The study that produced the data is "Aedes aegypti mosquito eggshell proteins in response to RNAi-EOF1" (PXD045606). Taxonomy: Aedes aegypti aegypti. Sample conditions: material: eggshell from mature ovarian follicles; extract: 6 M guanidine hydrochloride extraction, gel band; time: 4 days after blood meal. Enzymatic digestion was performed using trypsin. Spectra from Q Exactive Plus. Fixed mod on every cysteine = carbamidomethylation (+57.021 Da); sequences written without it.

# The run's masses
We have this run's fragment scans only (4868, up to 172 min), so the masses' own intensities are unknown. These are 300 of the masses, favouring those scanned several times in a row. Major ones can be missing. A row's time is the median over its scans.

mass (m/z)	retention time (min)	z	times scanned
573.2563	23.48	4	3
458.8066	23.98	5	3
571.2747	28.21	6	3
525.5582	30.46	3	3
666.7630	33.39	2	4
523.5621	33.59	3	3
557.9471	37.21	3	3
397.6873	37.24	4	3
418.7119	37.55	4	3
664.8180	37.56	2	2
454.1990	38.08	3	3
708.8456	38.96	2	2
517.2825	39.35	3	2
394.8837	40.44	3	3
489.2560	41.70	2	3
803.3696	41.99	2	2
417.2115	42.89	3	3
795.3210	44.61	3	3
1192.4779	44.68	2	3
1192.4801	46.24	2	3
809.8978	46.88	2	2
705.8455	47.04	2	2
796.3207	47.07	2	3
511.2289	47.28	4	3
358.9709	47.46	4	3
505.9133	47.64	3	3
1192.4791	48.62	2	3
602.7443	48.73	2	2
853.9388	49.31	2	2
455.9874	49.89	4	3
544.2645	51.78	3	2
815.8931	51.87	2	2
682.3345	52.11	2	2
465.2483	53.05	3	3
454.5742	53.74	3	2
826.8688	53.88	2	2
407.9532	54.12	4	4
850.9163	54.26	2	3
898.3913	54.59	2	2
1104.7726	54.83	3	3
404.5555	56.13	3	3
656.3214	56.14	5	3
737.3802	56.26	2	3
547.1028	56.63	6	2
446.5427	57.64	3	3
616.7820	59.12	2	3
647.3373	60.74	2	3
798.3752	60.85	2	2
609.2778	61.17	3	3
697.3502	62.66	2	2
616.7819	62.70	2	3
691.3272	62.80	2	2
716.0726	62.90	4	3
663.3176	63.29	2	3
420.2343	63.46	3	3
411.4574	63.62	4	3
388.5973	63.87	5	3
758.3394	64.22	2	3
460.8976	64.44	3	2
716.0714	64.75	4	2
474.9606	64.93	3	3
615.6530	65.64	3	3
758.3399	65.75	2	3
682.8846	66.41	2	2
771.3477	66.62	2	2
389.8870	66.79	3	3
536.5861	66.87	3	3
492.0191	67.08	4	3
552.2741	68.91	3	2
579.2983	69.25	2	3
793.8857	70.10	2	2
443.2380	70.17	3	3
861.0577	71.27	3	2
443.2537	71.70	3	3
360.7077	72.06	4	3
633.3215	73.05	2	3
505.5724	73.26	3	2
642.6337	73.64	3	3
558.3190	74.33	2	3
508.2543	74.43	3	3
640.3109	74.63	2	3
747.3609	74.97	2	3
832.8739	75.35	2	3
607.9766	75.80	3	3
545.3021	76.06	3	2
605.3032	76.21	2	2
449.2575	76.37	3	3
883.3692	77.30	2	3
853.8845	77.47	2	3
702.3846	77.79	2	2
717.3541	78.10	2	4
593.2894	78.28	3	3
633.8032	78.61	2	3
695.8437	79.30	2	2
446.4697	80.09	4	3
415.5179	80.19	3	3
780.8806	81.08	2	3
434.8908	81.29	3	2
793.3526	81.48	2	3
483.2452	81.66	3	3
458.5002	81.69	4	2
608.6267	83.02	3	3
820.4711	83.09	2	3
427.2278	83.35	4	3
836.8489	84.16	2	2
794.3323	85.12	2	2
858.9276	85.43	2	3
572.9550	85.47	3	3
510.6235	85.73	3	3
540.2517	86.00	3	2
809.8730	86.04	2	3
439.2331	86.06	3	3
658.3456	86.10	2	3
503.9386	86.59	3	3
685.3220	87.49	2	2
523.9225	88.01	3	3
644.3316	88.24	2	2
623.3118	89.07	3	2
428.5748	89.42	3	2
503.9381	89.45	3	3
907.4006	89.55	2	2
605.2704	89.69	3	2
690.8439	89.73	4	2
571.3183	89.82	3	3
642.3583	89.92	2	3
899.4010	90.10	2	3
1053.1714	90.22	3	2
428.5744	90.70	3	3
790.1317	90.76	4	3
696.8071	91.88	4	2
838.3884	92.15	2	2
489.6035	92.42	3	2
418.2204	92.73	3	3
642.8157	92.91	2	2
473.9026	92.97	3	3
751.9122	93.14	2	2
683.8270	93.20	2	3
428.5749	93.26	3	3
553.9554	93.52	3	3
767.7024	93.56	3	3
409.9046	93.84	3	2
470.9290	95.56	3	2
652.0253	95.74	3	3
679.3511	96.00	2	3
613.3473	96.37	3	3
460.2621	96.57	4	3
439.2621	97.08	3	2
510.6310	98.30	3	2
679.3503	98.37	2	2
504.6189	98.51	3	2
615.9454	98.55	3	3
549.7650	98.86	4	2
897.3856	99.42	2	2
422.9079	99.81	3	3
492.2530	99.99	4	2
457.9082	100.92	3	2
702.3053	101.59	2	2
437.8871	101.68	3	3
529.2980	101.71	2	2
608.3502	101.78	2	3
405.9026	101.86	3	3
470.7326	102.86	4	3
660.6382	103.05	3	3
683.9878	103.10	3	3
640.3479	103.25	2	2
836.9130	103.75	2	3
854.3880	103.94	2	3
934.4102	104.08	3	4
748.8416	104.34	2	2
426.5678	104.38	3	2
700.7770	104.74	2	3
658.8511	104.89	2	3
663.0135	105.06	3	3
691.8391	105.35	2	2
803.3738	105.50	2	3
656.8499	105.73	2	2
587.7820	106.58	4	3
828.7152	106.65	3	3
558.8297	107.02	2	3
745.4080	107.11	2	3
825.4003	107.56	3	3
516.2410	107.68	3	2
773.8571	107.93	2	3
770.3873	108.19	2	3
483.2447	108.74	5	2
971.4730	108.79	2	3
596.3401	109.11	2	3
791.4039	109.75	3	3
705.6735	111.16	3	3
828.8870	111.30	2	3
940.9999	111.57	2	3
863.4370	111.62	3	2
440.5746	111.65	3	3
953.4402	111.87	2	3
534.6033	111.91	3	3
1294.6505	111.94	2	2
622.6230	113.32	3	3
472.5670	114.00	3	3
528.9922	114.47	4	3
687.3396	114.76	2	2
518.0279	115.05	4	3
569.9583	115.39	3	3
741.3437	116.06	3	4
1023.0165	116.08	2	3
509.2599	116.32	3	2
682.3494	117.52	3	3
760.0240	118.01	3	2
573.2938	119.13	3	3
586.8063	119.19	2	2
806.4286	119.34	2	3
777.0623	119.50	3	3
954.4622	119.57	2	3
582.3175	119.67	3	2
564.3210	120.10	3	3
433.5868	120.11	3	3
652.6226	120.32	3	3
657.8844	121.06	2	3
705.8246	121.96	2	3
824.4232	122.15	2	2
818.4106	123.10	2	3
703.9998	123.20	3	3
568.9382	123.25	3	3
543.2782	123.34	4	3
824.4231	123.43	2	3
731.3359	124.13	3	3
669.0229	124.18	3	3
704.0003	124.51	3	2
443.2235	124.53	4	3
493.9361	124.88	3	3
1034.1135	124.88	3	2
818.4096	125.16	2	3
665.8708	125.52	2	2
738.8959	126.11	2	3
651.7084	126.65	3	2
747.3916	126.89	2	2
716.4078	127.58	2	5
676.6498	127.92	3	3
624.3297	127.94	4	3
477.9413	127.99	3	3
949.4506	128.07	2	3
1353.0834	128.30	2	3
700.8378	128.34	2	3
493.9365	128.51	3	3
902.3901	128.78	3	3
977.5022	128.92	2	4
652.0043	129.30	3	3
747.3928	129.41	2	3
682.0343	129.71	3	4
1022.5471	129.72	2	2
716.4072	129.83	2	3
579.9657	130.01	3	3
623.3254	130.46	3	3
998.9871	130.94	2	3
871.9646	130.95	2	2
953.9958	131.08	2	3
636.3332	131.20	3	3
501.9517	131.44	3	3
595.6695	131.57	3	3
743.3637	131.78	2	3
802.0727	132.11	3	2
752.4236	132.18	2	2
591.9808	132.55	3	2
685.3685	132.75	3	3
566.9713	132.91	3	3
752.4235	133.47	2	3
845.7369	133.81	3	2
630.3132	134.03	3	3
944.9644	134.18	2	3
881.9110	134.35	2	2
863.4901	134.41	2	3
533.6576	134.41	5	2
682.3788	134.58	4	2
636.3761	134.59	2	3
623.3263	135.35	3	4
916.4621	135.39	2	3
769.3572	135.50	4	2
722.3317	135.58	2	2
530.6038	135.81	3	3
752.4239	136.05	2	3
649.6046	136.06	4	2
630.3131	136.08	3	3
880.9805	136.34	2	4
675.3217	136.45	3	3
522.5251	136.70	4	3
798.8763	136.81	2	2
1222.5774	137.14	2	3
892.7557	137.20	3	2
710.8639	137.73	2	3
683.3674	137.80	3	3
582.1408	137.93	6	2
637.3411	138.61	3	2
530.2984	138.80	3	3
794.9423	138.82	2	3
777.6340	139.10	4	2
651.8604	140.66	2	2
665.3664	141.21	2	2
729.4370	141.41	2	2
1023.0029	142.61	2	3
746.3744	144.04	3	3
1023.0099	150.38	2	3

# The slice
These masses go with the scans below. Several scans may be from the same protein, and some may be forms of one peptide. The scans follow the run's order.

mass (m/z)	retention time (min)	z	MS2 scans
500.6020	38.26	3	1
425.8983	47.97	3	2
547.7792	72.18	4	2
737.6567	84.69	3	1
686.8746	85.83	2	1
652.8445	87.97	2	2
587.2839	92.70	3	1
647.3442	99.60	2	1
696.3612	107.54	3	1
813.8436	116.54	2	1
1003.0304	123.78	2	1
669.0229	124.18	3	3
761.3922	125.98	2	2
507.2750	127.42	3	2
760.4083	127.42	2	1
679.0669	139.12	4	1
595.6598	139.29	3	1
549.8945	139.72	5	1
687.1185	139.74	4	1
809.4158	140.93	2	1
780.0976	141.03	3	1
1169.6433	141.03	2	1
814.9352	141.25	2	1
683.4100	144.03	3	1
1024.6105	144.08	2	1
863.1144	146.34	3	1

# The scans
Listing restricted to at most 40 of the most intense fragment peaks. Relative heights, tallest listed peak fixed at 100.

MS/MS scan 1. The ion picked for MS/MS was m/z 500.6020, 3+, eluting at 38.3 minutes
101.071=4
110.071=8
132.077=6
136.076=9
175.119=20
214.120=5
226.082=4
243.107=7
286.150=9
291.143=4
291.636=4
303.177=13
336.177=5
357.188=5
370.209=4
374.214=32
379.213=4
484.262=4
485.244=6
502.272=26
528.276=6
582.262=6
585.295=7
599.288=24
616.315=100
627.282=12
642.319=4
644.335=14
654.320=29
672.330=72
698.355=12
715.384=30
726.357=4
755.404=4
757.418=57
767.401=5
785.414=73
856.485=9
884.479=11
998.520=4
Best candidate: LREEGSIVNQAQR (confidence 99%)
Fragment assignments: 616.315 (y5), 785.414 (b7), 672.330 (b6), 757.418 (a7), 374.214 (y3), 715.384 (y6), 654.320 (b6-H2O), 502.272 (y4), 599.288 (y5-NH3), 175.119 (y1), 644.335 (a6), 303.177 (y2), 698.355 (y6-NH3), 884.479 (b8), 856.485 (a8), 286.150 (y2-NH3), 243.107 (int(NQ)), 585.295 (b5), 485.244 (y4-NH3), 528.276 (b4), 214.120 (int(VN)), 767.401 (b7-H2O), 357.188 (y3-NH3), 101.071 (Imm-Q), 998.520 (b9), 484.262 (y4-H2O)

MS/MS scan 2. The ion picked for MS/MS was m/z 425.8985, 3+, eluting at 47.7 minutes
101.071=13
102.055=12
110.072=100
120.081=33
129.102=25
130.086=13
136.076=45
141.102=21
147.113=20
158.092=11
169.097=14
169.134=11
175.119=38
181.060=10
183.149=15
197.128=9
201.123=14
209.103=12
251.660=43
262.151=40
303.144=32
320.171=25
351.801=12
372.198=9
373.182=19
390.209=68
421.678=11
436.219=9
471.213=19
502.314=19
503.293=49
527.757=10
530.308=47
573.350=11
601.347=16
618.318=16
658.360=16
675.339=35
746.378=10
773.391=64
Best candidate: YRPLAGDLQSR (confidence 99%)
Fragment assignments: 390.209 (y3), 773.391 (b7), 503.293 (y4), 530.308 (b4), 136.076 (Imm-Y), 262.151 (y2), 175.119 (y1), 675.339 (y6), 303.144 (b2-NH3), 320.171 (b2), 373.182 (y3-NH3), 502.314 (a4), 658.360 (b6), 601.347 (b5), 618.318 (y5), 101.071 (Imm-Q), 573.350 (a5), 158.092 (y1-NH3), 746.378 (y7), 372.198 (y3-H2O)

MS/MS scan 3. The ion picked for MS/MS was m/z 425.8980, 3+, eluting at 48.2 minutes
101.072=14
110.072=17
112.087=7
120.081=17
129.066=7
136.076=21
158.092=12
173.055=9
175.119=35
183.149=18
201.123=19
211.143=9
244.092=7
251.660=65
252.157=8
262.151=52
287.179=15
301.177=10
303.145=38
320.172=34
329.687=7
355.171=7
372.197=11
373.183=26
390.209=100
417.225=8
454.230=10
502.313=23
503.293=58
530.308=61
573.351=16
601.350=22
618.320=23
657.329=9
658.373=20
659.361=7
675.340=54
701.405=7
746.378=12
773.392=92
Same precursor as scan 2. Shared peaks include scan 2's b7, y1, y2, y3, y4, y5, y6 and y7.
Best candidate: YRPLAGDLQSR (confidence 99%)
Fragment assignments: 390.209 (y3), 773.392 (b7), 530.308 (b4), 503.293 (y4), 675.340 (y6), 262.151 (y2), 303.145 (b2-NH3), 175.119 (y1), 320.172 (b2), 373.183 (y3-NH3), 618.320 (y5), 502.313 (a4), 601.350 (b5), 136.076 (Imm-Y), 658.373 (b6), 183.149 (int(PL-CO)), 573.351 (a5), 101.072 (Imm-Q), 746.378 (y7), 158.092 (y1-NH3), 372.197 (y3-H2O), 301.177 (b5²⁺), 454.230 (int(PLAGD)), 211.143 (int(PL)), 657.329 (y6-H2O), 173.055 (int(GD)), 417.225 (b3), 129.066 (int(AG)), 244.092 (int(AGD)), 112.087 (Imm-R-NH3), 329.687 (b6²⁺)

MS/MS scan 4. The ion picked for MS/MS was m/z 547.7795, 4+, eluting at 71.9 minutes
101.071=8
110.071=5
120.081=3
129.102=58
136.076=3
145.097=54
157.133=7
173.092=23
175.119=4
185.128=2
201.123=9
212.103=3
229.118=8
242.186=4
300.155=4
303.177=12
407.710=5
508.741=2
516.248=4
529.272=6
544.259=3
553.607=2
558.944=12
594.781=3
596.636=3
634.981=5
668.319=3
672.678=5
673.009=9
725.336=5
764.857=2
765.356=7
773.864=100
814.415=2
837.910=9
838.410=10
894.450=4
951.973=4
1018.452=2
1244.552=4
Best candidate: TAIDIKPNFTASDREPEQR (confidence 99%)
Fragment assignments: 773.864 (y13²⁺), 145.097 (a2), 173.092 (b2), 558.944 (y14³⁺), 303.177 (y2), 838.410 (y14²⁺ iso1), 201.123 (int(ID-CO)), 837.910 (y14²⁺), 673.009 (y17³⁺ iso1), 101.071 (Imm-Q), 229.118 (int(ID)), 765.356 (y13-NH3²⁺), 157.133 (int(AI-CO)), 529.272 (y4), 672.678 (y17³⁺), 634.981 (y16³⁺), 407.710 (y6²⁺), 725.336 (y12²⁺), 300.155 (int(AID)), 242.186 (int(IK)), 894.450 (y15²⁺), 516.248 (y13³⁺), 175.119 (y1), 951.973 (y16²⁺), 212.103 (int(PN)), 544.259 (y9²⁺), 594.781 (y10²⁺), 596.636 (y15³⁺), 668.319 (y11²⁺), 120.081 (Imm-F), 764.857 (y13-H2O²⁺), 814.415 (y6), 508.741 (y8²⁺), 185.128 (int(AI))

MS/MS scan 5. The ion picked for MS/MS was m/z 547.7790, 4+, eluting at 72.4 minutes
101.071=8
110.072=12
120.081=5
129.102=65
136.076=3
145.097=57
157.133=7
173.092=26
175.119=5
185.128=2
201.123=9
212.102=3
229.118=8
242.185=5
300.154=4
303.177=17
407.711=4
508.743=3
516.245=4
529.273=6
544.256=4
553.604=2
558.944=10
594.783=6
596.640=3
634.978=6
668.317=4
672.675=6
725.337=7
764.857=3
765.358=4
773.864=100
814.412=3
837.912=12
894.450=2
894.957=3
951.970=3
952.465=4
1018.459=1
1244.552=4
Same precursor as scan 4. Shared peaks include that scan's y13³⁺, y14²⁺, y14³⁺, y15²⁺, y15³⁺, y16²⁺, y16³⁺ and y17³⁺.
Best candidate: TAIDIKPNFTASDREPEQR (confidence 99%)
Fragment assignments: 773.864 (y13²⁺), 145.097 (a2), 173.092 (b2), 303.177 (y2), 837.912 (y14²⁺), 558.944 (y14³⁺), 201.123 (int(ID-CO)), 101.071 (Imm-Q), 229.118 (int(ID)), 725.337 (y12²⁺), 157.133 (int(AI-CO)), 634.978 (y16³⁺), 594.783 (y10²⁺), 672.675 (y17³⁺), 529.273 (y4), 120.081 (Imm-F), 175.119 (y1), 242.185 (int(IK)), 300.154 (int(AID)), 952.465 (y16²⁺ iso1), 544.256 (y9²⁺), 407.711 (y6²⁺), 765.358 (y13-NH3²⁺), 668.317 (y11²⁺), 516.245 (y13³⁺), 596.640 (y15³⁺), 212.102 (int(PN)), 814.412 (y6), 764.857 (y13-H2O²⁺), 951.970 (y16²⁺), 894.957 (y15²⁺ iso1), 508.743 (y8²⁺), 185.128 (int(AI)), 894.450 (y15²⁺)

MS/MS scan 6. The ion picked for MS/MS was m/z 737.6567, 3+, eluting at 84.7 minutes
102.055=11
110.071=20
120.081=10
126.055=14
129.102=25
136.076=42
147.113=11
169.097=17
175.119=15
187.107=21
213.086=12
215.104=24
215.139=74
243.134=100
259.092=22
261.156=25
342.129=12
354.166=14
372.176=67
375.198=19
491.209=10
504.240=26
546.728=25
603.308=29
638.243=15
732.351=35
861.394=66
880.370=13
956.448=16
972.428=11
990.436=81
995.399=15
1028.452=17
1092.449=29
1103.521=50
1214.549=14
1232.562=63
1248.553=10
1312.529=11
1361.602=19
Best candidate: VDSM[Oxidation]VTHIGYPDELM[Oxidation]DDNK (confidence 99%)
Fragment assignments: 136.076 (Imm-Y), 1092.449 (y9), 129.102 (y1-H2O), 261.156 (y2), 546.728 (y9²⁺), 215.104 (b2), 187.107 (a2), 110.071 (Imm-H), 1028.452 (y9-CH4SO), 956.448 (b9), 638.243 (y5), 995.399 (y8), 880.370 (y7), 342.129 (int(PDE)), 1312.529 (y11), 102.055 (Imm-E), 147.113 (y1), 491.209 (y4)

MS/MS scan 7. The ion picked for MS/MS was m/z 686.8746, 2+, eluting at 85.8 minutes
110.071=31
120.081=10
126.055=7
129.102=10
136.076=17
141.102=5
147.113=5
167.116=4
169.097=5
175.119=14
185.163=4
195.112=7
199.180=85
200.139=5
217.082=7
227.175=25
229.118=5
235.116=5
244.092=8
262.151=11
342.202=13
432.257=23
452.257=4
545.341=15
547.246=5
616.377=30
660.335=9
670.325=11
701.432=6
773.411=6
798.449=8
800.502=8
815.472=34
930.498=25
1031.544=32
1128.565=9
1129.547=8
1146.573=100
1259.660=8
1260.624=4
Best candidate: IIDTDQAALGISR (confidence 99%)
Fragment assignments: 1146.573 (y11), 199.180 (a2), 815.472 (y8), 1031.544 (y10), 616.377 (y6), 227.175 (b2), 930.498 (y9), 432.257 (y4), 545.341 (y5), 175.119 (y1), 342.202 (b3), 262.151 (y2), 1128.565 (y11-H2O), 1259.660 (y12), 244.092 (int(DQ)), 798.449 (y8-NH3), 1129.547 (y11-NH3), 217.082 (int(DT)), 229.118 (int(ID))

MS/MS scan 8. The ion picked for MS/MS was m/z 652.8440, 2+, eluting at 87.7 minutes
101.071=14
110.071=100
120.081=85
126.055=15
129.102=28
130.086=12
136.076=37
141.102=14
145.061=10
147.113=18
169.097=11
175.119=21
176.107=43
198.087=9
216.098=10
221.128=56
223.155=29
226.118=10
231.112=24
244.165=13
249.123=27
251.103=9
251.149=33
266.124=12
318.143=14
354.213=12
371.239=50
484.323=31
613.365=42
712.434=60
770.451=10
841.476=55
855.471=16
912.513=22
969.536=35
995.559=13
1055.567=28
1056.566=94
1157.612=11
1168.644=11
Best candidate: FTSGAEVEIPVR (confidence 99%)
Fragment assignments: 1056.566 (y10), 120.081 (Imm-F), 712.434 (y6), 221.128 (a2), 841.476 (y7), 371.239 (y3), 613.365 (y5), 969.536 (y9), 484.323 (y4), 249.123 (b2), 231.112 (b2-H2O), 912.513 (y8), 175.119 (y1), 318.143 (b3-H2O), 354.213 (y3-NH3), 1157.612 (y11), 216.098 (int(SGA)), 145.061 (int(SG)), 198.087 (int(SGA-H2O))

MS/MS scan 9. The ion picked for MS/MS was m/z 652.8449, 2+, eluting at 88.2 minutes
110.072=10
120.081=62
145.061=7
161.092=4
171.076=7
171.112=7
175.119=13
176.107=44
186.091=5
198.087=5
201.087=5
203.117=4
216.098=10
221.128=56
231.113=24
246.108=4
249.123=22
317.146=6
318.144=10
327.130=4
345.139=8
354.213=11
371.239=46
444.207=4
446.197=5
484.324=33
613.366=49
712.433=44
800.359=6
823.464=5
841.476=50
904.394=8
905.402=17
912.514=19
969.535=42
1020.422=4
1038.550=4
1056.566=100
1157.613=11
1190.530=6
The same precursor as scan 8. The peaks in common include scan 8's y4, y5, y6, y7, y8, y9, y10 and y11.
Best candidate: FTSGAEVEIPVR (confidence 99%)
Fragment assignments: 1056.566 (y10), 120.081 (Imm-F), 221.128 (a2), 841.476 (y7), 613.366 (y5), 371.239 (y3), 712.433 (y6), 969.535 (y9), 484.324 (y4), 231.113 (b2-H2O), 249.123 (b2), 912.514 (y8), 175.119 (y1), 1157.613 (y11), 354.213 (y3-NH3), 318.144 (b3-H2O), 216.098 (int(SGA)), 345.139 (int(SGAE)), 145.061 (int(SG)), 317.146 (int(TSGA)), 198.087 (int(SGA-H2O)), 823.464 (y7-H2O), 201.087 (int(AE)), 246.108 (int(TSG)), 1038.550 (y10-H2O)

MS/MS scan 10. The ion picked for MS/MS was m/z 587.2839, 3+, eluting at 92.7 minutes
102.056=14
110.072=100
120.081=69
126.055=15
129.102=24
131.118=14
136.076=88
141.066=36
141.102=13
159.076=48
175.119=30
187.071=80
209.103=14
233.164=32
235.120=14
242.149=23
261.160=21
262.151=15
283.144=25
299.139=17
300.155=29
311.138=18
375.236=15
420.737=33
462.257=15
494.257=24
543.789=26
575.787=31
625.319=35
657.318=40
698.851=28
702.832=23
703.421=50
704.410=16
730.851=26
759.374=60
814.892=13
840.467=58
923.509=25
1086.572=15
Best candidate: GELFYYM[Oxidation]HSQIISR (confidence 99%)
Fragment assignments: 110.072 (Imm-H), 136.076 (Imm-Y), 187.071 (b2), 120.081 (Imm-F), 840.467 (y7), 159.076 (a2), 657.318 (y10²⁺), 625.319 (y10-CH4SO²⁺), 420.737 (y7²⁺), 233.164 (int(LF-CO)), 575.787 (y9²⁺), 175.119 (y1), 300.155 (b3), 698.851 (y11-CH4SO²⁺), 730.851 (y11²⁺), 543.789 (y9-CH4SO²⁺), 283.144 (int(FY-CO)), 923.509 (y8-CH4SO), 494.257 (y8²⁺), 242.149 (int(QI)), 261.160 (int(LF)), 311.138 (int(FY)), 462.257 (y8-CH4SO²⁺), 1086.572 (y9-CH4SO), 262.151 (y2), 375.236 (y3), 102.056 (Imm-E)

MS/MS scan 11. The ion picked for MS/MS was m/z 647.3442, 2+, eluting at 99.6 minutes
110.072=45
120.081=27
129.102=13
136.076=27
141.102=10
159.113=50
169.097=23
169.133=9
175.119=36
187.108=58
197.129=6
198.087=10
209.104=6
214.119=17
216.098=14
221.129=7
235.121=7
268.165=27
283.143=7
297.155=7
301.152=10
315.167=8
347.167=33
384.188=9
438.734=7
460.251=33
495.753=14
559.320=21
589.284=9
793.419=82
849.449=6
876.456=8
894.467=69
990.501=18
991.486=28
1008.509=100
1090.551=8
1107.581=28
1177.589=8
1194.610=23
Best candidate: VSVNTFSVIGDR (confidence 99%)
Fragment assignments: 1008.509 (y9), 793.419 (y7), 894.467 (y8), 187.108 (b2), 159.113 (a2), 175.119 (y1), 347.167 (y3), 460.251 (y4), 991.486 (y9-NH3), 1107.581 (y10), 268.165 (b3-H2O), 120.081 (Imm-F), 1194.610 (y11), 169.097 (b2-H2O), 559.320 (y5), 990.501 (y9-H2O), 214.119 (int(VN)), 495.753 (y9-H2O²⁺), 216.098 (int(NT)), 198.087 (int(NT-H2O)), 301.152 (int(SVN)), 315.167 (y6-NH3²⁺), 876.456 (y8-H2O), 1090.551 (y10-NH3), 1177.589 (y11-NH3), 438.734 (y8-H2O²⁺)

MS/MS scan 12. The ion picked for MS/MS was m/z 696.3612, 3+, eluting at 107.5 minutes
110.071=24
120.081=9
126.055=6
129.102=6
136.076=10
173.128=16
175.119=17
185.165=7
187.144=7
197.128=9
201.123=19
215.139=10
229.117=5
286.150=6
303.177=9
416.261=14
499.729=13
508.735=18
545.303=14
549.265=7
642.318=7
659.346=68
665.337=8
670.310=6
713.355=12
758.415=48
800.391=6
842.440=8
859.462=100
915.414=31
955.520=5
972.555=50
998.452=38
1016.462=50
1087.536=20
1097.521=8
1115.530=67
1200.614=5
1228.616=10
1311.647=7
Best candidate: DLNRVDSDTVITVNELQR (confidence 99%)
Fragment assignments: 859.462 (y7), 659.346 (y5), 1115.530 (b10), 972.555 (y8), 1016.462 (b9), 758.415 (y6), 998.452 (b9-H2O), 915.414 (b8), 1087.536 (a10), 201.123 (a2), 508.735 (b9²⁺), 175.119 (y1), 545.303 (y4), 416.261 (y3), 499.729 (b9-H2O²⁺), 713.355 (b6), 215.139 (int(IT)), 1228.616 (b11), 303.177 (y2), 197.128 (int(IT-H2O)), 842.440 (y7-NH3), 1097.521 (b10-H2O), 665.337 (b12²⁺), 1311.647 (b12-H2O), 642.318 (y5-NH3), 187.144 (int(IT-CO)), 549.265 (b10-H2O²⁺), 800.391 (b7), 286.150 (y2-NH3), 955.520 (y8-NH3), 229.117 (b2), 1200.614 (a11)

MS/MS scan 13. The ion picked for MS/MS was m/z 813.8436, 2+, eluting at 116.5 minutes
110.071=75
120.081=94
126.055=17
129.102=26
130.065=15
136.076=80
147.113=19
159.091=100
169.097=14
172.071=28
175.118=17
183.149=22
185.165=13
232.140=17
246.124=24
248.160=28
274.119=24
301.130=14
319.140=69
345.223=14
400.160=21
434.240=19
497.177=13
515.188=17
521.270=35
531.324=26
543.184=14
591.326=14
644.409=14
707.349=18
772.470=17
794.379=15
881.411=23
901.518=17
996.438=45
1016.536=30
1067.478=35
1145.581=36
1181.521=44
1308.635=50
Best candidate: GDSWNADSSWSWTK (confidence 99%)
Fragment assignments: 159.091 (Imm-W), 996.438 (y8), 1181.521 (y10), 1067.478 (y9), 521.270 (y4), 248.160 (y2), 129.102 (y1-H2O), 881.411 (y7), 147.113 (y1), 434.240 (y3), 707.349 (y5), 794.379 (y6), 543.184 (b5-NH3)
Apparently also in the isolation window: NGFYEDEQISVLGR (2+), giving 172.071 (b2), 175.118 (y1), 232.140 (y2), 319.140 (b3), 345.223 (y3), 531.324 (y5), 644.409 (y6), 772.470 (y7), 1016.536 (y9), 1145.581 (y10), 1308.635 (y11)

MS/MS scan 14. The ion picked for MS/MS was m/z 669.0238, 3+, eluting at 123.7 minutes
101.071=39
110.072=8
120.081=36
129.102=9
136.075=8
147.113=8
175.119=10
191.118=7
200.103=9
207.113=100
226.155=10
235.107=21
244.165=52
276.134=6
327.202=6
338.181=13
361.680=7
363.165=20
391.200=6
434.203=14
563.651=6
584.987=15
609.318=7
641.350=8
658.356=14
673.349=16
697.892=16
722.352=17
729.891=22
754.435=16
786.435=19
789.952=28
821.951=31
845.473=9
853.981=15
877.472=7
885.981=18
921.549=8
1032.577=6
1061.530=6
Best candidate: SFQALLQRPLEPSFM[Oxidation]PK (confidence 99%)
Fragment assignments: 207.113 (a2), 244.165 (y2), 101.071 (Imm-Q), 120.081 (Imm-F), 821.951 (y14²⁺), 789.952 (y14-CH4SO²⁺), 729.891 (y12²⁺), 235.107 (b2), 363.165 (b3), 786.435 (y13²⁺), 885.981 (y15²⁺), 722.352 (y6), 754.435 (y13-CH4SO²⁺), 673.349 (y11²⁺), 697.892 (y12-CH4SO²⁺), 853.981 (y15-CH4SO²⁺), 434.203 (b4), 658.356 (y6-CH4SO), 226.155 (y2-H2O), 129.102 (y1-H2O), 200.103 (int(QA)), 147.113 (y1), 641.350 (y11-CH4SO²⁺), 609.318 (y10²⁺), 361.680 (y6²⁺), 877.472 (y15-NH3²⁺), 1061.530 (y9), 391.200 (y3), 276.134 (int(FQ)), 327.202 (y3-CH4SO)

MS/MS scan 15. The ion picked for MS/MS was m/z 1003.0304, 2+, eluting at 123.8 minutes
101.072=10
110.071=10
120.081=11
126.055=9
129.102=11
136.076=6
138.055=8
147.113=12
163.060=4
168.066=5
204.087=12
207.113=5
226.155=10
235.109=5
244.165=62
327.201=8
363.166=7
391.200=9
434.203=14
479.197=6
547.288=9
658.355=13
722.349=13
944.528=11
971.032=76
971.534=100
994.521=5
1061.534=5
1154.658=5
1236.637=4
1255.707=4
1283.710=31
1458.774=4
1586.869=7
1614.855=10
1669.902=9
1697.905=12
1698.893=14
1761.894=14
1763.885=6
The same neutral mass as scan 14, at another charge and at about the same time. The peaks in common include that scan's b2, b3, b4, y1, y2, y3, y6 and y9.
Best candidate: SFQALLQRPLEPSFM[Oxidation]PK (confidence 99%)
Fragment assignments: 971.534 (prec-CH4SO²⁺ iso1), 971.032 (prec-CH4SO²⁺), 244.165 (y2), 1283.710 (b11), 434.203 (b4), 1761.894 (b15), 658.355 (y6-CH4SO), 722.349 (y6), 1697.905 (b15-CH4SO), 147.113 (y1), 944.528 (b8), 120.081 (Imm-F), 129.102 (y1-H2O), 226.155 (y2-H2O), 101.072 (Imm-Q), 1614.855 (b14), 547.288 (b5), 391.200 (y3), 327.201 (y3-CH4SO), 1586.869 (a14), 363.166 (b3), 479.197 (int(PSFM[Oxidation])), 1154.658 (b10), 207.113 (a2), 994.521 (prec-NH3²⁺), 1061.534 (y9), 235.109 (b2), 1458.774 (y12), 1255.707 (a11)

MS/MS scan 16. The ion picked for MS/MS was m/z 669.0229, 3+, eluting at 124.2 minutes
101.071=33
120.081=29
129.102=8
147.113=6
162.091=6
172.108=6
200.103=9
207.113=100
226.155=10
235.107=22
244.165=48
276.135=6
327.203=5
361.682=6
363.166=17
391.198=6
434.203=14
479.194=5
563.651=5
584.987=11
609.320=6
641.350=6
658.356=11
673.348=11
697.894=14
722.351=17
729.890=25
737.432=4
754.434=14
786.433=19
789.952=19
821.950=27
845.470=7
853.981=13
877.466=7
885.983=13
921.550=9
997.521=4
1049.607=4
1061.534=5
The same neutral mass as scan 15, at another charge and at about the same time. Recurring here: scan 15's b2, b3, b4, y1, y2, y3, y6 and y9.
Best candidate: SFQALLQRPLEPSFM[Oxidation]PK (confidence 99%)
Fragment assignments: 207.113 (a2), 244.165 (y2), 101.071 (Imm-Q), 120.081 (Imm-F), 821.950 (y14²⁺), 729.890 (y12²⁺), 235.107 (b2), 789.952 (y14-CH4SO²⁺), 786.433 (y13²⁺), 363.166 (b3), 722.351 (y6), 754.434 (y13-CH4SO²⁺), 434.203 (b4), 697.894 (y12-CH4SO²⁺), 853.981 (y15-CH4SO²⁺), 885.983 (y15²⁺), 658.356 (y6-CH4SO), 673.348 (y11²⁺), 226.155 (y2-H2O), 200.103 (int(QA)), 129.102 (y1-H2O), 877.466 (y15-NH3²⁺), 361.682 (y6²⁺), 641.350 (y11-CH4SO²⁺), 276.135 (int(FQ)), 147.113 (y1), 391.198 (y3), 609.320 (y10²⁺), 172.108 (int(QA-CO)), 1061.534 (y9), 327.203 (y3-CH4SO), 479.194 (int(PSFM[Oxidation]))

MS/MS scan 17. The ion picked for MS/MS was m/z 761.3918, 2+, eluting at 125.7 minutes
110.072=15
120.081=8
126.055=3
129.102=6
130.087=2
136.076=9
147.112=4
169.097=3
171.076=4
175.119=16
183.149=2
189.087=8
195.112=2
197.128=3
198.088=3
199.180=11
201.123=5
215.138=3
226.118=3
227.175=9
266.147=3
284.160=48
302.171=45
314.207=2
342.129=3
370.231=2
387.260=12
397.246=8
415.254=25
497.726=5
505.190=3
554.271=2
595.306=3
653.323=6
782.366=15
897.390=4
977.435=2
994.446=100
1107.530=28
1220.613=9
Best candidate: TSLIIPDEYLSDR (confidence 99%)
Fragment assignments: 994.446 (y8), 284.160 (b3-H2O), 302.171 (b3), 1107.530 (y9), 415.254 (b4), 175.119 (y1), 782.366 (y6), 387.260 (a4), 199.180 (int(LI-CO)), 1220.613 (y10), 136.076 (Imm-Y), 227.175 (int(LI)), 189.087 (b2), 397.246 (b4-H2O), 653.323 (y5), 497.726 (y8²⁺), 201.123 (int(SL)), 897.390 (y7), 171.076 (b2-H2O), 342.129 (int(PDE)), 505.190 (int(PDEY)), 314.207 (int(SLI)), 554.271 (y9²⁺)

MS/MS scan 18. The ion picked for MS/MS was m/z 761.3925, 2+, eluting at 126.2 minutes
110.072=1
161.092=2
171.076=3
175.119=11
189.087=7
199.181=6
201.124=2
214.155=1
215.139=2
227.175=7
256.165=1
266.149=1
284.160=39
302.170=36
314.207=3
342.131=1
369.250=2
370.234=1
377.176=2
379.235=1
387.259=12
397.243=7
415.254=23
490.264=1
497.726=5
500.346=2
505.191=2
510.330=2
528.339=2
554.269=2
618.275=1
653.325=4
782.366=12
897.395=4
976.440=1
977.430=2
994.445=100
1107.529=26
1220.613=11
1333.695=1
Same precursor as scan 17. Shared peaks include scan 17's y5, y6, y7, y8, y8²⁺, y9, y9²⁺ and y10.
Best candidate: TSLIIPDEYLSDR (confidence 99%)
Fragment assignments: 994.445 (y8), 284.160 (b3-H2O), 302.170 (b3), 1107.529 (y9), 415.254 (b4), 782.366 (y6), 387.259 (a4), 1220.613 (y10), 175.119 (y1), 397.243 (b4-H2O), 227.175 (int(LI)), 189.087 (b2), 199.181 (int(LI-CO)), 497.726 (y8²⁺), 653.325 (y5), 897.395 (y7), 171.076 (b2-H2O), 314.207 (int(SLI)), 161.092 (a2), 554.269 (y9²⁺), 377.176 (y3), 505.191 (int(PDEY)), 201.124 (int(SL)), 528.339 (b5), 510.330 (b5-H2O), 500.346 (a5), 976.440 (y8-H2O), 1333.695 (y11), 342.131 (int(PDE)), 490.264 (y4), 618.275 (int(PDEYL))

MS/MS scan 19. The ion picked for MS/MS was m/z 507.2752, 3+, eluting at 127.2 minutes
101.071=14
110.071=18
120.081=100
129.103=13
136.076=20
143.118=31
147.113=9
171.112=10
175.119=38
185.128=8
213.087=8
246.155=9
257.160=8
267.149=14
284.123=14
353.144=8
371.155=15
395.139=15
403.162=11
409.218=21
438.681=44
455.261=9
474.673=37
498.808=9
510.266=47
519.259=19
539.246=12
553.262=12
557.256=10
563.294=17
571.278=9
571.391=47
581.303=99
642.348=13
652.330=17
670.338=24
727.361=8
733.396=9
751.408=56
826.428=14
Best candidate: VPDASSLVGIATYAR (confidence 99%)
Fragment assignments: 581.303 (y5), 751.408 (y7), 510.266 (y4), 175.119 (y1), 143.118 (int(GI-CO)), 670.338 (b7), 409.218 (y3), 136.076 (Imm-Y), 563.294 (y5-H2O), 652.330 (b7-H2O), 371.155 (int(PDAS)), 826.428 (b9), 284.123 (int(PDA)), 642.348 (a7), 539.246 (b6-H2O), 557.256 (b6), 171.112 (int(GI)), 733.396 (y7-H2O), 246.155 (y2), 213.087 (int(PD)), 185.128 (int(IA))

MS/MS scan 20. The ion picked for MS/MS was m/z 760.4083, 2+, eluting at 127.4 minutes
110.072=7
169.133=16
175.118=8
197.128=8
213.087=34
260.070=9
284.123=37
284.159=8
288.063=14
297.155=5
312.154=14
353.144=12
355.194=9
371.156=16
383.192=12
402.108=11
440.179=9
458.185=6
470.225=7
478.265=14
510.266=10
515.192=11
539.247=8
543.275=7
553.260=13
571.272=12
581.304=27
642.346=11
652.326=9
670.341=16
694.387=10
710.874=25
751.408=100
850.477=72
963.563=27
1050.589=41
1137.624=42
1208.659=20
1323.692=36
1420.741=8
Same neutral mass as scan 19, at another charge and at about the same time. Shared peaks include that scan's b7, y1, y4, y5 and y7.
Best candidate: VPDASSLVGIATYAR (confidence 99%)
Fragment assignments: 751.408 (y7), 850.477 (y8), 1137.624 (y11), 1050.589 (y10), 284.123 (int(PDA)), 1323.692 (y13), 213.087 (int(PD)), 581.304 (y5), 963.563 (y9), 710.874 (y14²⁺), 1208.659 (y12), 371.156 (int(PDAS)), 169.133 (a2), 670.341 (b7), 312.154 (b3), 571.272 (int(PDASSL)), 383.192 (b4), 642.346 (a7), 510.266 (y4), 694.387 (y6), 652.326 (b7-H2O), 539.247 (b6-H2O), 1420.741 (y14), 284.159 (a3), 175.118 (y1), 197.128 (b2), 470.225 (b5), 458.185 (int(PDASS))

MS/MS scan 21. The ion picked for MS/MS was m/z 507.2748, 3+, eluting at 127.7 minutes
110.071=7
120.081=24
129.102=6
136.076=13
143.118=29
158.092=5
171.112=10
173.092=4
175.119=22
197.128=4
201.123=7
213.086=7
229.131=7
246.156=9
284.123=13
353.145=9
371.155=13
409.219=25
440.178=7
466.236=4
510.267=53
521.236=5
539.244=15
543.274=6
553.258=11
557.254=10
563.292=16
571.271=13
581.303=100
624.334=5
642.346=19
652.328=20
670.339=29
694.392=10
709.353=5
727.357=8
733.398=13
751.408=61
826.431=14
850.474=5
Same neutral mass as scan 20, at another charge and at about the same time. Recurring here: scan 20's b2, b7, y1, y4, y5, y6, y7 and y8.
Best candidate: VPDASSLVGIATYAR (confidence 99%)
Fragment assignments: 581.303 (y5), 751.408 (y7), 510.267 (y4), 670.339 (b7), 143.118 (int(GI-CO)), 409.219 (y3), 175.119 (y1), 652.328 (b7-H2O), 642.346 (a7), 563.292 (y5-H2O), 539.244 (b6-H2O), 826.431 (b9), 371.155 (int(PDAS)), 733.398 (y7-H2O), 284.123 (int(PDA)), 571.271 (int(PDASSL)), 136.076 (Imm-Y), 171.112 (int(GI)), 694.392 (y6), 557.254 (b6), 246.156 (y2), 213.086 (int(PD)), 201.123 (int(SL)), 229.131 (y2-NH3), 850.474 (y8), 158.092 (y1-NH3), 173.092 (int(AT)), 197.128 (b2)

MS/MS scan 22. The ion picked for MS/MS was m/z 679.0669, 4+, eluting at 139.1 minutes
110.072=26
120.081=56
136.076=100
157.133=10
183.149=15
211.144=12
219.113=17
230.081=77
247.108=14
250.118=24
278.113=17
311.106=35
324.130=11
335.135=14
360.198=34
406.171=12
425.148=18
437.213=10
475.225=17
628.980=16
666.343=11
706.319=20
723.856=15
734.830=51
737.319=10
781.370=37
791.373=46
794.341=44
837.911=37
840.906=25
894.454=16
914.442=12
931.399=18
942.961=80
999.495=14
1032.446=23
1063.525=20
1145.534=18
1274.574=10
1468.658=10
Best candidate: YM[Oxidation]NYGAIGFVIGHEITHGFDDQGR (confidence 99%)
Fragment assignments: 136.076 (Imm-Y), 120.081 (Imm-F), 734.830 (y13²⁺), 791.373 (y14²⁺), 794.341 (y7), 311.106 (b2), 360.198 (y3), 110.072 (Imm-H), 840.906 (y15²⁺), 250.118 (int(NY-CO)), 1032.446 (y9), 706.319 (y12²⁺), 1063.525 (y20²⁺), 931.399 (y8), 425.148 (b3), 1145.534 (y10), 278.113 (int(NY)), 475.225 (y4), 335.135 (int(NYG)), 247.108 (b2-CH4SO), 999.495 (y18²⁺), 406.171 (int(NYGA)), 914.442 (y16²⁺), 324.130 (int(GHE)), 1274.574 (y11), 1468.658 (y13), 437.213 (int(IGHE)), 737.319 (y6)

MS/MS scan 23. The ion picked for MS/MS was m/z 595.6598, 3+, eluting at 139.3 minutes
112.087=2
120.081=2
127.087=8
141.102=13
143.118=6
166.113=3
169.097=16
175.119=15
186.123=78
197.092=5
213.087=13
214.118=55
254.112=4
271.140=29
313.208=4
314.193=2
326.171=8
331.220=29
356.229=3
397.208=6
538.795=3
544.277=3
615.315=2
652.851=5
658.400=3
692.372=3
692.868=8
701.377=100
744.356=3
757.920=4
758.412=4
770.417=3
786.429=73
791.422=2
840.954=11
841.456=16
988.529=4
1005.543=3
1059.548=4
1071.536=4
Best candidate: NVGIPDLAFAEVIDRR (confidence 99%)
Fragment assignments: 701.377 (y12²⁺), 186.123 (a2), 786.429 (y14²⁺), 214.118 (b2), 331.220 (y2), 271.140 (b3), 841.456 (y7-NH3), 175.119 (y1), 213.087 (int(PD)), 326.171 (int(IPD)), 692.868 (y12-NH3²⁺), 397.208 (int(PDLA)), 652.851 (y11²⁺), 197.092 (b2-NH3), 313.208 (y2-H2O), 1059.548 (y9-NH3), 757.920 (y13²⁺), 988.529 (y8-NH3), 254.112 (b3-NH3), 544.277 (int(PDLAF)), 538.795 (y9²⁺), 770.417 (y6-NH3), 658.400 (y5), 1005.543 (y8), 166.113 (y2²⁺), 120.081 (Imm-F), 615.315 (int(PDLAFA)), 112.087 (Imm-R-NH3), 314.193 (y2-NH3)

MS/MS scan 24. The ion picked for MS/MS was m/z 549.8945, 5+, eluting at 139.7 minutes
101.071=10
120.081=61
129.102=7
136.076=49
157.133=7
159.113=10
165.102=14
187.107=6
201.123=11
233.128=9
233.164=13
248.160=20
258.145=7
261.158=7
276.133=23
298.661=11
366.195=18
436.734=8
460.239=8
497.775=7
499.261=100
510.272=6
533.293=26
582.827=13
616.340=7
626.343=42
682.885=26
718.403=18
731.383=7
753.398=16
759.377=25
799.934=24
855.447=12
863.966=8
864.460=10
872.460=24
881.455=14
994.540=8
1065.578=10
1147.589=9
Best candidate: DRLNPYLFQYALSVAIQHRPDTK (confidence 99%)
Fragment assignments: 499.261 (b4), 120.081 (Imm-F), 136.076 (Imm-Y), 626.343 (y11²⁺), 682.885 (y12²⁺), 533.293 (y9²⁺), 759.377 (b6), 799.934 (y14²⁺), 872.460 (b7), 276.133 (int(FQ)), 248.160 (y2), 718.403 (y13²⁺), 753.398 (y6), 881.455 (y7), 233.164 (int(LF-CO)), 582.827 (y10²⁺), 298.661 (b5²⁺), 201.123 (int(LS)), 1065.578 (y9), 159.113 (int(SV-CO)), 864.460 (y15²⁺ iso1), 101.071 (Imm-Q), 1147.589 (b9), 994.540 (y8), 863.966 (y15²⁺), 460.239 (y4), 436.734 (b7²⁺), 129.102 (y1-H2O), 731.383 (a6), 261.158 (int(LF)), 258.145 (int(SVA)), 497.775 (y8²⁺), 616.340 (y5), 187.107 (int(SV)), 510.272 (b8²⁺)

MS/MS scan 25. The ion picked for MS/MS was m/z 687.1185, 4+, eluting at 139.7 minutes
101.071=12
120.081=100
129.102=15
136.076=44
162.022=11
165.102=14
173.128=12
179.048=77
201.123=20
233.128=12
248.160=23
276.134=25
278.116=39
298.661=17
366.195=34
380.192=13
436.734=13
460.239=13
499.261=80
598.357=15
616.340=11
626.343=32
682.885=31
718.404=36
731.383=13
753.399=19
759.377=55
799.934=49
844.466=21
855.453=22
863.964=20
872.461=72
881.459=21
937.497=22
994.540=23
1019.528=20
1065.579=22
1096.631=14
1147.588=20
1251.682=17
The same neutral mass as scan 24, at another charge and at about the same time. Shared peaks include scan 24's y7, y8, y9, y11²⁺, y12²⁺, y13²⁺, y14²⁺ and y15²⁺.
Best candidate: DRLNPYLFQYALSVAIQHRPDTK (confidence 99%)
Fragment assignments: 120.081 (Imm-F), 499.261 (b4), 872.461 (b7), 759.377 (b6), 799.934 (y14²⁺), 136.076 (Imm-Y), 718.404 (y13²⁺), 626.343 (y11²⁺), 682.885 (y12²⁺), 276.134 (int(FQ)), 248.160 (y2), 994.540 (y8), 937.497 (y16²⁺), 1065.579 (y9), 844.466 (a7), 881.459 (y7), 201.123 (int(LS)), 1147.588 (b9), 863.964 (y15²⁺), 1019.528 (b8), 753.399 (y6), 1251.682 (y11), 298.661 (b5²⁺), 129.102 (y1-H2O), 731.383 (a6), 460.239 (y4), 436.734 (b7²⁺), 380.192 (b6²⁺), 101.071 (Imm-Q), 173.128 (int(LS-CO)), 616.340 (y5)

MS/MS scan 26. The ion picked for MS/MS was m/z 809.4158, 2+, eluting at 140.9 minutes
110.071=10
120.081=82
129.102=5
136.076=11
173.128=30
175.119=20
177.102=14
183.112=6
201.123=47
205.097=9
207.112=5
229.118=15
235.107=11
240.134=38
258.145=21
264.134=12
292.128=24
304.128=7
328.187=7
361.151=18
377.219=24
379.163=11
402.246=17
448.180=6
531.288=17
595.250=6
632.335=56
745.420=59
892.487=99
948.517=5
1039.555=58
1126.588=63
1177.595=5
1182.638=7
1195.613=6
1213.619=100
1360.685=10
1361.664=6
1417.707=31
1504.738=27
Best candidate: ISGFSSFFLTENLR (confidence 99%)
Fragment assignments: 1213.619 (y10), 892.487 (y7), 120.081 (Imm-F), 1126.588 (y9), 745.420 (y6), 1039.555 (y8), 632.335 (y5), 201.123 (b2), 240.134 (b3-H2O), 1417.707 (y12), 173.128 (a2), 1504.738 (y13), 292.128 (int(SGF)), 258.145 (b3), 175.119 (y1), 402.246 (y3), 531.288 (y4), 177.102 (int(GF-CO)), 235.107 (int(FS)), 379.163 (int(SGFS)), 1360.685 (y11), 205.097 (int(GF)), 1195.613 (y10-H2O), 183.112 (b2-H2O), 207.112 (int(FS-CO))

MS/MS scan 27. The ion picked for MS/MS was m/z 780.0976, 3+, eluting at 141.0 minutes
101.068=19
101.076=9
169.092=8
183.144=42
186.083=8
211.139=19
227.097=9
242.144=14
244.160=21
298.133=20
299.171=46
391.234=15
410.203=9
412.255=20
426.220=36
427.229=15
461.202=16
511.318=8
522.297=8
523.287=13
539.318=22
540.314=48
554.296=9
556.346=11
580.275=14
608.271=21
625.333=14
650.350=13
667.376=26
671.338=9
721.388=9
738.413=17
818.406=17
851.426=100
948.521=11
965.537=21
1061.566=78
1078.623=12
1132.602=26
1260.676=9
Best candidate: LGQLQPLTNLQAPIPEAYFPK (confidence 98%)
Fragment assignments: 851.426 (y7), 1061.566 (y9), 540.314 (b5), 299.171 (b3), 426.220 (y7²⁺), 1132.602 (y10), 667.376 (int(PLTNLQ)), 539.318 (int(PLTNL)), 608.271 (int(PEAYF)), 965.537 (b9), 412.255 (b4), 461.202 (int(PEAY)), 391.234 (y3), 427.229 (int(GQLQ)), 625.333 (y5), 523.287 (b5-NH3), 1078.623 (b10), 948.521 (b9-NH3), 554.296 (y4), 671.338 (int(PIPEAY)), 522.297 (b5-H2O)

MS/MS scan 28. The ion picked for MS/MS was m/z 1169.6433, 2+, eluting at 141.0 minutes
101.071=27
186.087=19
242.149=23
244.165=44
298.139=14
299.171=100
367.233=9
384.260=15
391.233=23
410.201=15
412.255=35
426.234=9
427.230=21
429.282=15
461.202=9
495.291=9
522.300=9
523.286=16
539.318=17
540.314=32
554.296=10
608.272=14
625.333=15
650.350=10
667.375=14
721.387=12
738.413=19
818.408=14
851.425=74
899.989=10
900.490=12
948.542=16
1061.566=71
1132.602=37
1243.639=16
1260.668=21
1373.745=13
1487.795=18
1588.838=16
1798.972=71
The same neutral mass as scan 27, at another charge and at about the same time. Shared peaks include scan 27's b4, b5, y3, y4, y5, y7, y9 and y10.
Best candidate: LGQLQPLTNLQAPIPEAYFPK (confidence 99%)
Fragment assignments: 299.171 (b3), 851.425 (y7), 1061.566 (y9), 1798.972 (y16), 244.165 (y2), 1132.602 (y10), 412.255 (b4), 540.314 (b5), 101.071 (Imm-Q), 242.149 (int(QL)), 391.233 (y3), 427.230 (int(GQLQ)), 1260.668 (y11), 186.087 (int(GQ)), 1487.795 (y13), 539.318 (int(PLTNL)), 1243.639 (y11-NH3), 523.286 (b5-NH3), 1588.838 (y14), 384.260 (a4), 625.333 (y5), 667.375 (int(PLTNLQ)), 298.139 (int(PEA)), 608.272 (int(PEAYF)), 1373.745 (y12), 900.490 (y16²⁺ iso1), 554.296 (y4), 899.989 (y16²⁺), 461.202 (int(PEAY)), 426.234 (int(PLTN)), 522.300 (b5-H2O)

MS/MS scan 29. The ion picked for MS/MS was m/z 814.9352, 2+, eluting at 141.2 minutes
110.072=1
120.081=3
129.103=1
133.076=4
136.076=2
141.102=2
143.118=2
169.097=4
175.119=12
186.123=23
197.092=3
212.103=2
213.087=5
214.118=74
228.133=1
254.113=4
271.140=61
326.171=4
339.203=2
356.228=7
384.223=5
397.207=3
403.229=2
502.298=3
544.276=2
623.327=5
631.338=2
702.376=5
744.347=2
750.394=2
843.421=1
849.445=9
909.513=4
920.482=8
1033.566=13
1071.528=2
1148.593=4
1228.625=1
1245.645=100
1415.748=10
Compared with scan 23, this peptide measures about 156.10 Da lighter. Recurring here: that scan's b2, b3 and y1. Shifted by that mass, divided by the ion's charge: that scan's y5 to 502.298 (y4 here), y8 to 849.445 (y7 here), y12²⁺ to 623.327 (y11²⁺ here).
Best candidate: NVGIPDLAFAEVIDR (confidence 99%)
Fragment assignments: 1245.645 (y11), 214.118 (b2), 271.140 (b3), 186.123 (a2), 1033.566 (y9), 175.119 (y1), 1415.748 (y13), 849.445 (y7), 920.482 (y8), 356.228 (a4), 213.087 (int(PD)), 702.376 (y6), 623.327 (y11²⁺), 384.223 (b4), 326.171 (int(IPD)), 1148.593 (y10), 254.113 (b3-NH3), 120.081 (Imm-F), 197.092 (b2-NH3), 502.298 (y4), 397.207 (int(PDLA)), 631.338 (y5), 403.229 (y3), 544.276 (int(PDLAF)), 1228.625 (y11-NH3)

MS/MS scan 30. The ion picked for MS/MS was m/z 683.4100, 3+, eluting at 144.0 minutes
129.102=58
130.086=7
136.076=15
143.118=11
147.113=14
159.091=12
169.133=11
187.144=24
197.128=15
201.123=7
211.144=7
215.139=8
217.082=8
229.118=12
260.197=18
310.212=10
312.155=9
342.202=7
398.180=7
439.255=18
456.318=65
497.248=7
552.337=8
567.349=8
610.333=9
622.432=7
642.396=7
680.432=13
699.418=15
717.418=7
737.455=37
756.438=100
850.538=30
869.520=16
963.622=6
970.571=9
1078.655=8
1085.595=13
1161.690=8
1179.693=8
Best candidate: GIKPLLDILDTLGGWPVLK (confidence 99%)
Fragment assignments: 756.438 (y7), 456.318 (y4), 129.102 (y1-H2O), 737.455 (b7), 850.538 (b8), 187.144 (int(TL-CO)), 260.197 (y2), 439.255 (int(PLLD)), 869.520 (y8), 699.418 (y6), 197.128 (int(PV)), 147.113 (y1), 1085.595 (y10), 229.118 (int(LD)), 159.091 (Imm-W), 143.118 (a2), 169.133 (int(PV-CO)), 310.212 (int(PVL)), 970.571 (y9), 552.337 (int(PLLDI)), 217.082 (int(DT)), 1161.690 (b11-H2O), 1078.655 (b10), 1179.693 (b11), 215.139 (int(TL)), 211.144 (int(PL)), 130.086 (y1-NH3), 342.202 (int(LLD)), 642.396 (y5), 622.432 (b6), 201.123 (int(LD-CO)), 398.180 (int(GGWP)), 963.622 (b9)

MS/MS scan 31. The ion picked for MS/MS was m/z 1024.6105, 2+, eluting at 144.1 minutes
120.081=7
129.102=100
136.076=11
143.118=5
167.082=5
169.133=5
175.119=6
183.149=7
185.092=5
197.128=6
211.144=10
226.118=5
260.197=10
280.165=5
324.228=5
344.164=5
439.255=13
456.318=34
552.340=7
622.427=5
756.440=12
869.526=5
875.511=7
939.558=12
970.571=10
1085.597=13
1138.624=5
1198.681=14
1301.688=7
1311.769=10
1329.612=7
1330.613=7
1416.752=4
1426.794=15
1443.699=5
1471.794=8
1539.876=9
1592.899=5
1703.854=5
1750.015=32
Same neutral mass as scan 30, in a different charge state and at about the same time. Shared peaks include scan 30's b6, y2, y4, y7, y8, y9 and y10.
Best candidate: GIKPLLDILDTLGGWPVLK (confidence 99%)
Fragment assignments: 129.102 (y1-H2O), 456.318 (y4), 1750.015 (y16), 1426.794 (y13), 1198.681 (y11), 439.255 (int(PLLD)), 1085.597 (y10), 939.558 (y17²⁺), 756.440 (y7), 211.144 (int(PL)), 260.197 (y2), 1311.769 (y12), 970.571 (y9), 1539.876 (y14), 183.149 (int(PL-CO)), 875.511 (y16²⁺), 552.340 (int(PLLDI)), 197.128 (int(PV)), 869.526 (y8), 622.427 (b6), 1592.899 (b15), 324.228 (int(PLL)), 169.133 (int(PV-CO)), 143.118 (a2)

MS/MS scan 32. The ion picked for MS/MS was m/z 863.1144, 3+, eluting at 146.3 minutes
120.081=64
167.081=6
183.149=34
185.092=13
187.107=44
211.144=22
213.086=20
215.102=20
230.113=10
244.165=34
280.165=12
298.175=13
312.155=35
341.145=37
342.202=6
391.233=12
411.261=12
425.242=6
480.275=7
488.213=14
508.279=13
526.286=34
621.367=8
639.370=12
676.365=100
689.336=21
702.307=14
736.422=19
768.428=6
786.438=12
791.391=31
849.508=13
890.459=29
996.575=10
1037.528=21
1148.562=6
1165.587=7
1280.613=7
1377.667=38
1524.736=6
Best candidate: DVPIPSILDLFPDQFVDPSTFPK (confidence 99%)
Fragment assignments: 676.365 (y6), 120.081 (Imm-F), 187.107 (a2), 1377.667 (y12), 341.145 (int(PDQ)), 312.155 (b3), 526.286 (int(PSILD)), 183.149 (int(PI-CO)), 244.165 (y2), 791.391 (y7), 890.459 (y8), 211.144 (int(PI)), 1037.528 (y9), 689.336 (y12²⁺), 215.102 (b2), 213.086 (int(PD)), 702.307 (int(PDQFVD)), 488.213 (int(FPDQ)), 185.092 (int(PS)), 298.175 (int(IPS)), 639.370 (int(PSILDL)), 411.261 (int(IPSI)), 280.165 (int(IPS-H2O)), 391.233 (y3), 1280.613 (y11), 1165.587 (y10), 1148.562 (y10-NH3), 425.242 (b4), 167.081 (int(PS-H2O)), 1524.736 (y13), 342.202 (int(ILD))

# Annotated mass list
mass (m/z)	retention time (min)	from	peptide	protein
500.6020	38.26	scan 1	LREEGSIVNQAQR	Tyrosinase copper-binding domain-containing protein (Q16P46)
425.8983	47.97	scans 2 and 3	YRPLAGDLQSR	Tyrosinase copper-binding domain-containing protein (Q16P46)
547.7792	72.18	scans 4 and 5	TAIDIKPNFTASDREPEQR	Tyrosinase copper-binding domain-containing protein (Q16P46)
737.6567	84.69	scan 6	VDSM[Oxidation]VTHIGYPDELM[Oxidation]DDNK	Uncharacterized protein (A0A6I8TIM5)
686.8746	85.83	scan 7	IIDTDQAALGISR	Uncharacterized protein (A0A6I8TIM5)
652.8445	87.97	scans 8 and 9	FTSGAEVEIPVR	Tyrosinase copper-binding domain-containing protein (Q16P46)
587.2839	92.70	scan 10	GELFYYM[Oxidation]HSQIISR	Tyrosinase copper-binding domain-containing protein (Q16P46)
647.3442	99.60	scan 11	VSVNTFSVIGDR	Uncharacterized protein (A0A6I8TIM5)
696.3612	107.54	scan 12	DLNRVDSDTVITVNELQR	Tyrosinase copper-binding domain-containing protein (Q16P46)
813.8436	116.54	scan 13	GDSWNADSSWSWTK	Uncharacterized protein (A0A6I8TIM5)
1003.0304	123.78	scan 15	SFQALLQRPLEPSFM[Oxidation]PK	Tyrosinase copper-binding domain-containing protein (Q16P46)
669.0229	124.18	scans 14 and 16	SFQALLQRPLEPSFM[Oxidation]PK	Tyrosinase copper-binding domain-containing protein (Q16P46)
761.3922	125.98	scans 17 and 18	TSLIIPDEYLSDR	Tyrosinase copper-binding domain-containing protein (Q16P46)
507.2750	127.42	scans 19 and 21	VPDASSLVGIATYAR	Tyrosinase copper-binding domain-containing protein (Q16P46)
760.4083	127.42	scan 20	VPDASSLVGIATYAR	Tyrosinase copper-binding domain-containing protein (Q16P46)
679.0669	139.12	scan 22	YM[Oxidation]NYGAIGFVIGHEITHGFDDQGR	Uncharacterized protein (A0A6I8TIM5)
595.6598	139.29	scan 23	NVGIPDLAFAEVIDRR	Tyrosinase copper-binding domain-containing protein (Q16P46)
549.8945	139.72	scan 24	DRLNPYLFQYALSVAIQHRPDTK	Tyrosinase copper-binding domain-containing protein (Q16P46)
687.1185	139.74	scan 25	DRLNPYLFQYALSVAIQHRPDTK	Tyrosinase copper-binding domain-containing protein (Q16P46)
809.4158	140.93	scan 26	ISGFSSFFLTENLR	Uncharacterized protein (A0A6I8TIM5)
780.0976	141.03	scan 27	LGQLQPLTNLQAPIPEAYFPK	Tyrosinase copper-binding domain-containing protein (Q16P46)
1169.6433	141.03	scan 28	LGQLQPLTNLQAPIPEAYFPK	Tyrosinase copper-binding domain-containing protein (Q16P46)
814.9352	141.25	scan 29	NVGIPDLAFAEVIDR	Tyrosinase copper-binding domain-containing protein (Q16P46)
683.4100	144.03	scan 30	GIKPLLDILDTLGGWPVLK	Uncharacterized protein (A0A6I8TIM5)
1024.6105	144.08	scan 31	GIKPLLDILDTLGGWPVLK	Uncharacterized protein (A0A6I8TIM5)
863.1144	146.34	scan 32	DVPIPSILDLFPDQFVDPSTFPK	Tyrosinase copper-binding domain-containing protein (Q16P46)

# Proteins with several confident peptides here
- Scans 1, 2, 3, 4, 5, 8, 9, 10, 12, 14, 15, 16, 17, 18, 19, 20, 21, 23, 24, 25, 27, 28, 29 and 32: 14 peptides of Tyrosinase copper-binding domain-containing protein (5575366, Q16P46). These scans cover residues 6-22, 27-78, 102-194, 230-243, 253-273 and 294-311 of its 688 residues.
- Scans 6, 7, 11, 13, 22, 26, 30 and 31: 7 peptides of Uncharacterized protein (5572559, A0A6I8TIM5). These scans cover residues 162-173, 214-246, 277-289, 422-435, 520-538 and 621-644 of its 798 residues.